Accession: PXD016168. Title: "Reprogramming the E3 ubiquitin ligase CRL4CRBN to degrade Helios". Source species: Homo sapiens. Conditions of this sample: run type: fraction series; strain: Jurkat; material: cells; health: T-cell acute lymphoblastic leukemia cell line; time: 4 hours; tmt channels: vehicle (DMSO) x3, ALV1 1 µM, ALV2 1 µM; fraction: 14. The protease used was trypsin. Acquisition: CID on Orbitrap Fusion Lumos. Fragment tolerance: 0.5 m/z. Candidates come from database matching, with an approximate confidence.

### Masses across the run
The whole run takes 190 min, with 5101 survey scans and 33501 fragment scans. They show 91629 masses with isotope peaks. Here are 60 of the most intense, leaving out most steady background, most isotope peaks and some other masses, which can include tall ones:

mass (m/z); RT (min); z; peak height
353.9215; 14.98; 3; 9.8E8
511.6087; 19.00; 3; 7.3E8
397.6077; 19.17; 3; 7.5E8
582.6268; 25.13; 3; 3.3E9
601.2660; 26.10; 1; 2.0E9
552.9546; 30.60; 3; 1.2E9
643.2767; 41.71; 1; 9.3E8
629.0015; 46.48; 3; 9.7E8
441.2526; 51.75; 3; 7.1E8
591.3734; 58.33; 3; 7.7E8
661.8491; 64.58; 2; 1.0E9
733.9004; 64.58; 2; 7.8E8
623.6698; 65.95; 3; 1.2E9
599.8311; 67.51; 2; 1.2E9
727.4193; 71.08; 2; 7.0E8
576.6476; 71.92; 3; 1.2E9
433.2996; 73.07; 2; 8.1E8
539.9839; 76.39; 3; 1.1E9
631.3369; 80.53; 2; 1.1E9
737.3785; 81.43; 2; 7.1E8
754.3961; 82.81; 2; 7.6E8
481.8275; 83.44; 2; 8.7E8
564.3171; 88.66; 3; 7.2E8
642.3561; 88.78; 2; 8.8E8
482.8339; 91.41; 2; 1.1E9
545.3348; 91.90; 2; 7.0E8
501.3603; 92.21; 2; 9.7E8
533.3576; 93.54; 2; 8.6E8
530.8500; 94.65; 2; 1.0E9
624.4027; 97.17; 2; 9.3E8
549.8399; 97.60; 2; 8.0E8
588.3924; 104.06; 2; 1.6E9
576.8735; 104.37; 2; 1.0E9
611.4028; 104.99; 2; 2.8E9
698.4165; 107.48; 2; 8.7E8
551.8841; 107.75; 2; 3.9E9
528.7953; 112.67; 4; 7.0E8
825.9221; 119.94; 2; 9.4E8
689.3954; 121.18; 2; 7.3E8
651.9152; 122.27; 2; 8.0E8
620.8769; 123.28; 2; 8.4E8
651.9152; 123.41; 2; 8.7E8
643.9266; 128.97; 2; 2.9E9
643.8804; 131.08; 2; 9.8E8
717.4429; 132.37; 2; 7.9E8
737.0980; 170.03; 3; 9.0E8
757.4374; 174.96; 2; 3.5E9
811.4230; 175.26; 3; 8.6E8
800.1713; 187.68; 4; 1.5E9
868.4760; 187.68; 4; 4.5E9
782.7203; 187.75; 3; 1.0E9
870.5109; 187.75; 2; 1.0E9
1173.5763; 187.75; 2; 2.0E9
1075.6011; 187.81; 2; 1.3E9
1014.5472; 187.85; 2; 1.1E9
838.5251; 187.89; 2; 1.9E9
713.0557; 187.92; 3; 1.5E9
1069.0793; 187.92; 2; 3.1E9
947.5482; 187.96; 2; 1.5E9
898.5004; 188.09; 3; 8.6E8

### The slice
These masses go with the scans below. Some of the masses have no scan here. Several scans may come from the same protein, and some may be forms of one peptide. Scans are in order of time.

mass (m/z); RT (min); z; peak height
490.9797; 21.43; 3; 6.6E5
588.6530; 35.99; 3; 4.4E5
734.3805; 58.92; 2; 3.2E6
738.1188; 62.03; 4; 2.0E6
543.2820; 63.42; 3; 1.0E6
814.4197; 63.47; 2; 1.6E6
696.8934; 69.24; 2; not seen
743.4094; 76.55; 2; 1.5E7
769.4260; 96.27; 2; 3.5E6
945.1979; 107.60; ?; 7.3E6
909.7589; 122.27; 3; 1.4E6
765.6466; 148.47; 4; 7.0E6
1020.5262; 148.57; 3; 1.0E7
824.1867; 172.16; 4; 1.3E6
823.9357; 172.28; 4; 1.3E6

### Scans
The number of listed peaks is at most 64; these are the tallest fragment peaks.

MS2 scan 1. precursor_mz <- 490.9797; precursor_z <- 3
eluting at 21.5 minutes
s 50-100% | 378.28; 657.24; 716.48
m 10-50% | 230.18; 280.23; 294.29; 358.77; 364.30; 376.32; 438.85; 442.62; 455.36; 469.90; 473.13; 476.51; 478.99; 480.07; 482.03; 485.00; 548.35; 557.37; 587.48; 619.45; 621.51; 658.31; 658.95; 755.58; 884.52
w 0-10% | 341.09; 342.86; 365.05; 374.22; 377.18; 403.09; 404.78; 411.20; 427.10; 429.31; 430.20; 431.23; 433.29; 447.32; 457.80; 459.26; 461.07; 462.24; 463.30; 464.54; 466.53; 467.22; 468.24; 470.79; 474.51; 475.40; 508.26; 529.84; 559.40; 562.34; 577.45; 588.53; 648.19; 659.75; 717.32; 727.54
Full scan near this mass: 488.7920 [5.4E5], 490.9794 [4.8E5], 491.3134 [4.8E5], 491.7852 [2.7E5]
Plausible peptides: {"(tmt)-K(tmt)PAPGADK(tmt)": 0.99}
From: Arf-GAP with SH3 domain, ANK repeat and PH domain-containing protein 2 (ASAP2, O43150)
Explained peaks: 376.32 = y1, 562.34 = y3, 619.45 = y4, 716.48 = y5, 358.77 = y5²⁺, 884.52 = y7, 442.62 = y7²⁺, 587.48 = b1, 294.29 = b1²⁺, 755.58 = b3, 378.28 = b3²⁺, 455.36 = b5²⁺, 548.35 = b7²⁺, 482.03 = b6-H2O²⁺, 559.40 = a1, 727.54 = a3, 485.00 = parent-H2O³⁺, 377.18 = y1 iso1, 588.53 = b1 iso1, 717.32 = y5 iso1

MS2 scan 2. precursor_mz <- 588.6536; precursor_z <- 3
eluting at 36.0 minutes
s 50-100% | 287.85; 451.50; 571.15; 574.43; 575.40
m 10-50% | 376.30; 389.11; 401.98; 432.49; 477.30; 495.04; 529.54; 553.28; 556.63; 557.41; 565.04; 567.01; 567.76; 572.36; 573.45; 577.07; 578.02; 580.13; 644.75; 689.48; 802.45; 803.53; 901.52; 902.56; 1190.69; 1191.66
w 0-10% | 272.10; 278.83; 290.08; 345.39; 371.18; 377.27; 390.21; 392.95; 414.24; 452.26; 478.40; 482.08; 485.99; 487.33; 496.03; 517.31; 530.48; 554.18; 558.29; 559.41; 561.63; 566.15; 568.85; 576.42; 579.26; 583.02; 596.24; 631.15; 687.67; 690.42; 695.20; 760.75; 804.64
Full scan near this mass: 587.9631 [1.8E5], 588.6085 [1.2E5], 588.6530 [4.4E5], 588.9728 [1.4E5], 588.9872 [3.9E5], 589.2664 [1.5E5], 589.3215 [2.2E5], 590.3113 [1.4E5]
Plausible peptides: {"(tmt)-EENTVVSSDPTK(tmt)": 0.99}
From: DNA annealing helicase and endonuclease ZRANB3 (ZRANB3, Q5FWF4)
Explained peaks: 376.30 = y1, 477.30 = y2, 574.43 = y3, 287.85 = y3²⁺, 689.48 = y4, 345.39 = y4²⁺, 432.49 = y6²⁺, 482.08 = y7²⁺, 802.45 = b5, 401.98 = b5²⁺, 901.52 = b6, 451.50 = b6²⁺, 495.04 = b7²⁺, 1190.69 = b9, 596.24 = b9²⁺, 644.75 = b10²⁺, 485.99 = b7-H2O²⁺, 529.54 = b8-H2O²⁺, 583.02 = parent-H2O³⁺, 575.40 = y3 iso1, 690.42 = y4 iso1

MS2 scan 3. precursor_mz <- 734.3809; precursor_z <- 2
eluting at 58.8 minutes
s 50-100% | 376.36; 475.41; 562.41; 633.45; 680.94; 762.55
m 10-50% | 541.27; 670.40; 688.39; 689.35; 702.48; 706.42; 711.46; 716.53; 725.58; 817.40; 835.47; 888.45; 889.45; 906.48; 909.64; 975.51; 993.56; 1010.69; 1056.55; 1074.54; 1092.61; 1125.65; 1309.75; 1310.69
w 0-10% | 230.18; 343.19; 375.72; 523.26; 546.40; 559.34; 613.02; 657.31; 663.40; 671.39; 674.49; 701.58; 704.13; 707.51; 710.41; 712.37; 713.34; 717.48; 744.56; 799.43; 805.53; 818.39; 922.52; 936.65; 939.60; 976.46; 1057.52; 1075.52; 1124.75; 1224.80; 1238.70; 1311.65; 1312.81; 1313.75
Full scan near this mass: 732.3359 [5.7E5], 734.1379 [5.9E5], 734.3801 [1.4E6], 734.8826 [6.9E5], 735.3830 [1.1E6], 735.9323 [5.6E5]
Plausible peptides: {"ENVDTFEASVK(tmt)": 0.99}
From: Serine/threonine-protein kinase PRP4 homolog (PRP4K, Q13523)
Explained peaks: 376.36 = y1, 475.41 = y2, 562.41 = y3, 633.45 = y4, 762.55 = y5, 909.64 = y6, 1010.69 = y7, 1125.65 = y8, 1224.80 = y9, 613.02 = y9²⁺, 343.19 = b3, 559.34 = b5, 706.42 = b6, 835.47 = b7, 906.48 = b8, 993.56 = b9, 1092.61 = b10, 744.56 = y5-H2O, 541.27 = b5-H2O, 688.39 = b6-H2O, 817.40 = b7-H2O, 888.45 = b8-H2O, 975.51 = b9-H2O, 1074.54 = b10-H2O, 725.58 = parent-H2O²⁺, 707.51 = b6 iso1

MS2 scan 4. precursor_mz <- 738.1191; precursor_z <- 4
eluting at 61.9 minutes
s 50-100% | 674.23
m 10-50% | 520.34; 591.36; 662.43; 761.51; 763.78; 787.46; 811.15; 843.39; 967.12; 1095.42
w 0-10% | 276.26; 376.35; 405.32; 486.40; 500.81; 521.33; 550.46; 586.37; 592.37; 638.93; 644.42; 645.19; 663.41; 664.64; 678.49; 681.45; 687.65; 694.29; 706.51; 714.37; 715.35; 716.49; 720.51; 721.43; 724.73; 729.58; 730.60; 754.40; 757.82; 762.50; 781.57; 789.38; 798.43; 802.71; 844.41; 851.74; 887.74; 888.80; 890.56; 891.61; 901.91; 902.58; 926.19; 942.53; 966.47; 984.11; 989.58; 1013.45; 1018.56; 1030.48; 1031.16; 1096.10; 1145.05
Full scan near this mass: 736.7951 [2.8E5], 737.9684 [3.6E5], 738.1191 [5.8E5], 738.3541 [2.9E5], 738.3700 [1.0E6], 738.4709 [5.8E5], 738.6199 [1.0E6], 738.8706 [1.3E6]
Plausible peptides: {"(tmt)-QVC(cam)GDSIK(tmt)PEETEQEVAADETR": 0.99}
From: Target of EGR1 protein 1 (TOE1, Q96GM8)
Explained peaks: 276.26 = y2, 405.32 = y3, 520.34 = y4, 591.36 = y5, 662.43 = y6, 761.51 = y7, 890.56 = y8, 1018.56 = y9, 789.38 = b5, 989.58 = b7, 674.23 = b8²⁺, 851.74 = b11²⁺, 1095.42 = b15²⁺, 644.42 = y6-H2O, 521.33 = y4 iso1, 592.37 = y5 iso1, 663.41 = y6 iso1, 762.50 = y7 iso1, 891.61 = y8 iso1

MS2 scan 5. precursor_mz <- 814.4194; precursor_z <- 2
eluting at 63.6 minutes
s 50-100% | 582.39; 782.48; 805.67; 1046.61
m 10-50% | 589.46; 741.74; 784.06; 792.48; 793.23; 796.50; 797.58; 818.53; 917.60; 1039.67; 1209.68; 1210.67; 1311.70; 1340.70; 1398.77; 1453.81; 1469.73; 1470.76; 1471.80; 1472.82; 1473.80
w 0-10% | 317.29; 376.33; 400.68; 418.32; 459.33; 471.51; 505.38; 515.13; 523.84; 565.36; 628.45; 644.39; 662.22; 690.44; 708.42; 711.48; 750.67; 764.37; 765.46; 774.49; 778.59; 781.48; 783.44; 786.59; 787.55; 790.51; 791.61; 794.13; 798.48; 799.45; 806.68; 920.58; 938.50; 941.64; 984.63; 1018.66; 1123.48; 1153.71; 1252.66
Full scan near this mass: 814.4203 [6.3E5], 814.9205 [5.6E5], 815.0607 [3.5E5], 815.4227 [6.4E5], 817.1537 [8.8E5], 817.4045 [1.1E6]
Plausible peptides: {"(tmt)-STGNTQVEYMIR": 0.99}
From: Intraflagellar transport protein 56 (IFT56, A0AVF1)
Explained peaks: 582.39 = y4, 711.48 = y5, 938.50 = y7, 1039.67 = y8, 1153.71 = y9, 1210.67 = y10, 1311.70 = y11, 317.29 = b1, 418.32 = b2, 589.46 = b4, 690.44 = b5, 818.53 = b6, 917.60 = b7, 1046.61 = b8, 1209.68 = b9, 1340.70 = b10, 1453.81 = b11, 565.36 = y4-NH3, 920.58 = y7-H2O, 790.51 = a6, 1018.66 = a8, 805.67 = parent-H2O²⁺

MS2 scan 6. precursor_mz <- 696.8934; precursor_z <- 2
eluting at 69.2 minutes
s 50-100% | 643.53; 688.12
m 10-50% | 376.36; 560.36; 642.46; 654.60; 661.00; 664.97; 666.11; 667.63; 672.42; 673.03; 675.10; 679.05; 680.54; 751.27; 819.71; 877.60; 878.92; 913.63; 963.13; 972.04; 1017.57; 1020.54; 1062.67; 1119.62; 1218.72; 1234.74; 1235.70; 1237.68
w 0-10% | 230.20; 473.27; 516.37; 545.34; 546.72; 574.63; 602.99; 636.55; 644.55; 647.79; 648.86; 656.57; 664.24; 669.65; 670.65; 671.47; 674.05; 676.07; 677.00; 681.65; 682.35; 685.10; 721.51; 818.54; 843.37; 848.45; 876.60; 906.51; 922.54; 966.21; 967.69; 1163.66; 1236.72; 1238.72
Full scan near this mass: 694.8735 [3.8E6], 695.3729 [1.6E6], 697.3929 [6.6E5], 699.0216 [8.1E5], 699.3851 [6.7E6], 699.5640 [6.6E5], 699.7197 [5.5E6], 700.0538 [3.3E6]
Plausible peptides: {"(tmt)-TGQGVFSNVVR": 0.99}
From: Serine/threonine-protein kinase PRP4 homolog (PRP4K, Q13523)
Explained peaks: 721.51 = y6, 877.60 = y8, 1062.67 = y10, 516.37 = b3, 672.42 = b5, 906.51 = b7, 1020.54 = b8, 1119.62 = b9, 1218.72 = b10, 545.34 = a4, 688.12 = parent-H2O²⁺

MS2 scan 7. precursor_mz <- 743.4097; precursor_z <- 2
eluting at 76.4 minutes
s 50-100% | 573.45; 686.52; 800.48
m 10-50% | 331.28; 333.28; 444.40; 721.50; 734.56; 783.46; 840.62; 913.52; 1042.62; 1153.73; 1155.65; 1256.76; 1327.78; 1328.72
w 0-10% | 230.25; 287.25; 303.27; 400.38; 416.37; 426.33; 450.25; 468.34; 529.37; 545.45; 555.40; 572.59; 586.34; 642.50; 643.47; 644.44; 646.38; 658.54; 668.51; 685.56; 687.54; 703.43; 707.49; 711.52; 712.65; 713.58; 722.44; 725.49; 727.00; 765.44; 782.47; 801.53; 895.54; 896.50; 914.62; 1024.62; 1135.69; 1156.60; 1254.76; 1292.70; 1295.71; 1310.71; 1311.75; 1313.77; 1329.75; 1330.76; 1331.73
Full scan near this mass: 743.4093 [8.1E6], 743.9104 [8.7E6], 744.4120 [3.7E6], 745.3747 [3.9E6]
Plausible peptides: {"(tmt)-TLELPGPSETGR": 0.99}
From: Zinc finger and BTB domain-containing protein 44 (ZBTB44, Q8NCP5)
Explained peaks: 333.28 = y3, 646.38 = y6, 703.43 = y7, 800.48 = y8, 913.52 = y9, 1042.62 = y10, 1155.65 = y11, 331.28 = b1, 444.40 = b2, 573.45 = b3, 686.52 = b4, 840.62 = b6, 1153.73 = b9, 1254.76 = b10, 1311.75 = b11, 782.47 = y8-H2O, 895.54 = y9-H2O, 426.33 = b2-H2O, 555.40 = b3-H2O, 668.51 = b4-H2O, 1135.69 = b9-H2O, 303.27 = a1, 416.37 = a2, 545.45 = a3, 658.54 = a4, 783.46 = y8-NH3 or b5, 734.56 = parent-H2O²⁺, 687.54 = b4 iso1, 801.53 = y8 iso1, 914.62 = y9 iso1, 1156.60 = y11 iso1

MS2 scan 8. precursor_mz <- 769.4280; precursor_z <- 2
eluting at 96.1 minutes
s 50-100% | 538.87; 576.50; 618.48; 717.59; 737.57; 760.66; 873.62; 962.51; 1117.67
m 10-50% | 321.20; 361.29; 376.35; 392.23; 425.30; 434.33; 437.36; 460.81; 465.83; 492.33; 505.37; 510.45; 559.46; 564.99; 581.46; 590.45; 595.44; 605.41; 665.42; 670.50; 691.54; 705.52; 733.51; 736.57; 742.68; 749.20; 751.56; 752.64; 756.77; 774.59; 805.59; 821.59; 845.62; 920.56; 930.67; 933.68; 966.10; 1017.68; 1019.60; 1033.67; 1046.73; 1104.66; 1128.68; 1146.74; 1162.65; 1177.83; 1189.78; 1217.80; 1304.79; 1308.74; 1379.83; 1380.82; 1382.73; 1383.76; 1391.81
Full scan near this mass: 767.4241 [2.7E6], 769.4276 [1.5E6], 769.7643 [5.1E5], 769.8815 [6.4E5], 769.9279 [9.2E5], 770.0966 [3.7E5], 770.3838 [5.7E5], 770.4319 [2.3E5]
Plausible peptides: {"(tmt)-MMLQNDSLK(tmt)": 0.99}
From: DNA annealing helicase and endonuclease ZRANB3 (ZRANB3, Q5FWF4)
Explained peaks: 376.35 = y1, 576.50 = y3, 691.54 = y4, 805.59 = y5, 933.68 = y6, 1046.73 = y7, 1177.83 = y8, 361.29 = b1, 492.33 = b2, 605.41 = b3, 733.51 = b4, 962.51 = b6, 1162.65 = b8, 760.66 = parent-H2O²⁺

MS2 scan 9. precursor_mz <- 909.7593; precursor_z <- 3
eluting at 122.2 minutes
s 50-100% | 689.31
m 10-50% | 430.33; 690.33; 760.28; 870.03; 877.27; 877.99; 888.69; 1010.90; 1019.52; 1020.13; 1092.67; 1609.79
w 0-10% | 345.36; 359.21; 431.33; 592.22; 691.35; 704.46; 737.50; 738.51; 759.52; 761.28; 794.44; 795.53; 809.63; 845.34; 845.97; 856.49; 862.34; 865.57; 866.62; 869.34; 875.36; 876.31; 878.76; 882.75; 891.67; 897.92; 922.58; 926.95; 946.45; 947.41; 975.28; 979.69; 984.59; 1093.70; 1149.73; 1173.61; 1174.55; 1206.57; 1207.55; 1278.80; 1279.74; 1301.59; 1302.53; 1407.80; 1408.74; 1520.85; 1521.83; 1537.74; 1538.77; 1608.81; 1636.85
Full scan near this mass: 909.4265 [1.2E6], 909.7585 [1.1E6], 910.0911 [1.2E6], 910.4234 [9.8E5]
Plausible peptides: {"(tmt)-EAPPLGAGGLGEELDSEDAPPC(cam)C(cam)R with an M+1 precursor": 0.99}
From: Nuclear factor of activated T-cells, cytoplasmic 4 (NFATC4, Q14934)
Explained peaks: 592.22 = y4, 689.31 = y5, 345.36 = y5²⁺, 760.28 = y6, 875.36 = y7, 1206.57 = y10, 359.21 = b1, 430.33 = b2, 737.50 = b5, 794.44 = b6, 865.57 = b7, 922.58 = b8, 979.69 = b9, 1092.67 = b10, 1149.73 = b11, 1278.80 = b12, 1407.80 = b13, 1520.85 = b14, 1019.52 = b19²⁺, 1301.59 = y11-H2O, 1302.53 = y11-NH3, 1010.90 = b19-H2O²⁺ or b19-NH3²⁺, 431.33 = b2 iso1, 690.33 = y5 iso1, 738.51 = b5 iso1, 761.28 = y6 iso1, 866.62 = b7 iso1, 876.31 = y7 iso1, 1093.70 = b10 iso1, 1207.55 = y10 iso1, 1279.74 = b12 iso1, 1408.74 = b13 iso1, 1521.83 = b14 iso1

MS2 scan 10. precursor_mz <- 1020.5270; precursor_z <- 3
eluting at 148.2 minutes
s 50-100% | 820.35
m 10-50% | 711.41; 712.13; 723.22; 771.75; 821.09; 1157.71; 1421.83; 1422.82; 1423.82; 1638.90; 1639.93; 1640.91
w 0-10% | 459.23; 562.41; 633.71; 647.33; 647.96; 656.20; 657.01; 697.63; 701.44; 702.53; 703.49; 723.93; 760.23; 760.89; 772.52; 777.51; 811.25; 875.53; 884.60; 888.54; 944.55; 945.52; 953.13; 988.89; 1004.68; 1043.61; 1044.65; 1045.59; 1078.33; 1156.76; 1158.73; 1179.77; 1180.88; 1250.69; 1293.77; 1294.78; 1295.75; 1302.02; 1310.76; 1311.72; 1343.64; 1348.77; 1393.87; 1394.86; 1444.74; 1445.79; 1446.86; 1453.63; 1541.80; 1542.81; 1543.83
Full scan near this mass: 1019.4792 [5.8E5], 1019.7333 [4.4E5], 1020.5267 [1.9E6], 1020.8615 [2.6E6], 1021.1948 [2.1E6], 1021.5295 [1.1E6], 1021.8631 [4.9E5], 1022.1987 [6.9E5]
Plausible peptides: {"(tmt)-NDIEWGVLHQPPPPAGSEEGSAWK(tmt)": 0.99}
From: Mid1-interacting protein 1 (MID1IP1, Q9NPA3)
Explained peaks: 562.41 = y2, 777.51 = y5, 1179.77 = y9, 1250.69 = y10, 1444.74 = y12, 723.22 = y12²⁺, 1541.80 = y13, 771.75 = y13²⁺, 1638.90 = y14, 820.35 = y14²⁺, 459.23 = b2, 701.44 = b4, 944.55 = b6, 1043.61 = b7, 1156.76 = b8, 1293.77 = b9, 1421.83 = b10, 711.41 = b10²⁺, 702.53 = y4-H2O, 888.54 = y6-H2O, 1044.65 = b7 iso1, 1445.79 = y12 iso1, 1542.81 = y13 iso1

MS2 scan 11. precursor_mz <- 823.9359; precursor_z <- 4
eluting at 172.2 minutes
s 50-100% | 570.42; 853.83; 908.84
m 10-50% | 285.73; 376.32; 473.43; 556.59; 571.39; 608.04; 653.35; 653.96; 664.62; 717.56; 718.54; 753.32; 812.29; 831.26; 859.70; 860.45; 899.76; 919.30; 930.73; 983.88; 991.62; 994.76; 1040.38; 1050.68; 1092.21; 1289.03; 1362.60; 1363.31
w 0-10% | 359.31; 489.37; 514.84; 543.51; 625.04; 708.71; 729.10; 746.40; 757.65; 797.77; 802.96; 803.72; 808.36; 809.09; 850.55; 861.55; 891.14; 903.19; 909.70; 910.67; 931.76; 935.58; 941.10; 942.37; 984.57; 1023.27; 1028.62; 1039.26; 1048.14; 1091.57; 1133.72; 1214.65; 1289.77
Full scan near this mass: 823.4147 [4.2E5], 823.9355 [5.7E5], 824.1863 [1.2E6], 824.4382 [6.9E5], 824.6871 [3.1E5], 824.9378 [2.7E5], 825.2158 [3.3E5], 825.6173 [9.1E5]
Plausible peptides: {"(tmt)-LM(ox)QQNPAGELEGFQAQGHPPSLFPPK(tmt)": 0.99}
From: Arginyl-tRNA--protein transferase 1 (ATE1, O95260)
Explained peaks: 376.32 = y1, 473.43 = y2, 570.42 = y3, 285.73 = y3²⁺, 717.56 = y4, 556.59 = y8²⁺, 625.04 = y9²⁺, 653.35 = y10²⁺, 919.30 = y15²⁺, 983.88 = y16²⁺, 1040.38 = y17²⁺, 746.40 = b4, 860.45 = b5, 1028.62 = b7, 514.84 = b7²⁺, 1214.65 = b9, 608.04 = b9²⁺, 664.62 = b10²⁺, 729.10 = b11²⁺, 757.65 = b12²⁺, 831.26 = b13²⁺, 930.73 = b15²⁺, 994.76 = b16²⁺, 1023.27 = b17²⁺, 1091.57 = b18²⁺, 1289.03 = b22²⁺, 1362.60 = b23²⁺, 571.39 = y3 iso1, 718.54 = y4 iso1, 861.55 = b5 iso1

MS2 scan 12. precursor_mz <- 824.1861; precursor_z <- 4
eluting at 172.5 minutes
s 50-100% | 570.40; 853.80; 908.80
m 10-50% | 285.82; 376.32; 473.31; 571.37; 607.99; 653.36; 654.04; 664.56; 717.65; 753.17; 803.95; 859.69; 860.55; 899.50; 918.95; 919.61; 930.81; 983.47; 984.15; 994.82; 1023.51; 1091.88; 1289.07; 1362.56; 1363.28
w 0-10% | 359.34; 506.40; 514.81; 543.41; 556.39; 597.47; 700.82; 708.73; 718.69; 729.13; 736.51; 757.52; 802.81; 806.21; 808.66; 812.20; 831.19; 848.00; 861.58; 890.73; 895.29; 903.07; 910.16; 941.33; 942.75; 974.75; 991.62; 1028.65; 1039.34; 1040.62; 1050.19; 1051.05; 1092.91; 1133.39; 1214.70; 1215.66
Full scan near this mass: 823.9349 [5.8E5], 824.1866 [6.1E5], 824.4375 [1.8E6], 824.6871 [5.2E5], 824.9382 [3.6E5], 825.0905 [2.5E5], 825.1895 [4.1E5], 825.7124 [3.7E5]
Plausible peptides: {"(tmt)-LM(ox)QQNPAGELEGFQAQGHPPSLFPPK(tmt) with an M+1 precursor": 0.50, "(tmt)-LM(ox)QQNPAGELEGFQ(deam)AQGHPPSLFPPK(tmt)": 0.35, "(tmt)-LM(ox)QQNPAGELEGFQAQ(deam)GHPPSLFPPK(tmt)": 0.10}
The 1 Da shift has two readings: isotope or deamidation.
From: Arginyl-tRNA--protein transferase 1 (ATE1, O95260)
Explained peaks for the leading candidate: 376.32 = y1, 473.31 = y2, 570.40 = y3, 285.82 = y3²⁺, 556.39 = y8²⁺, 653.36 = y10²⁺, 753.17 = y12²⁺, 890.73 = y14²⁺, 918.95 = y15²⁺, 983.47 = y16²⁺, 1133.39 = y19²⁺, 1028.65 = b7, 1214.70 = b9, 607.99 = b9²⁺, 664.56 = b10²⁺, 831.19 = b13²⁺, 930.81 = b15²⁺, 994.82 = b16²⁺, 1091.88 = b18²⁺, 1289.07 = b22²⁺, 1362.56 = b23²⁺, 899.50 = y6-H2O, 910.16 = y15-H2O²⁺, 974.75 = y16-H2O²⁺, 717.65 = y4 or y11²⁺, 571.37 = y3 iso1, 1215.66 = b9 iso1

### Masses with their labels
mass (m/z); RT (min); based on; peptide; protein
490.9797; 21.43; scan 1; (tmt)-K(tmt)PAPGADK(tmt); ASAP2
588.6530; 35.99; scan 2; (tmt)-EENTVVSSDPTK(tmt); ZRANB3
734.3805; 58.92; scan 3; ENVDTFEASVK(tmt); PRP4K
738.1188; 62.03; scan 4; (tmt)-QVC(cam)GDSIK(tmt)PEETEQEVAADETR; TOE1
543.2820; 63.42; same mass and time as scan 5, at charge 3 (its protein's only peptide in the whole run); (tmt)-STGNTQVEYMIR; IFT56 (rests on one peptide)
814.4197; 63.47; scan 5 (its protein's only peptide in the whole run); (tmt)-STGNTQVEYMIR; IFT56 (rests on one peptide)
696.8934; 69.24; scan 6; (tmt)-TGQGVFSNVVR; PRP4K
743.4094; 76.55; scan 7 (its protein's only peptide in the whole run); (tmt)-TLELPGPSETGR; ZBTB44 (rests on one peptide)
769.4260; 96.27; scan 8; (tmt)-MMLQNDSLK(tmt); ZRANB3
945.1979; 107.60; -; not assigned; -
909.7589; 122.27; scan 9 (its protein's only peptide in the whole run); (tmt)-EAPPLGAGGLGEELDSEDAPPC(cam)C(cam)R with an M+1 precursor; NFATC4 (rests on one peptide)
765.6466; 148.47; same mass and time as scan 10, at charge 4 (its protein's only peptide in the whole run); (tmt)-NDIEWGVLHQPPPPAGSEEGSAWK(tmt); MID1IP1 (rests on one peptide)
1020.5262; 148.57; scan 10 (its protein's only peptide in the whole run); (tmt)-NDIEWGVLHQPPPPAGSEEGSAWK(tmt); MID1IP1 (rests on one peptide)
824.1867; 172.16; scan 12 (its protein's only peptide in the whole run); (tmt)-LM(ox)QQNPAGELEGFQAQGHPPSLFPPK(tmt) with an M+1 precursor (uncertain); ATE1 (rests on one peptide)
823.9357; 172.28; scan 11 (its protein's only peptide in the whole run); (tmt)-LM(ox)QQNPAGELEGFQAQGHPPSLFPPK(tmt); ATE1 (rests on one peptide)

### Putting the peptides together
- Scans 2 and 8: 2 peptides of DNA annealing helicase and endonuclease ZRANB3 (ZRANB3, Q5FWF4). These scans cover residues 332-340 and 547-558 of its 1079 residues.
- Scans 3 and 6: 2 peptides of Serine/threonine-protein kinase PRP4 homolog (PRP4K, Q13523). These scans cover residues 598-608 and 693-703 of its 1007 residues.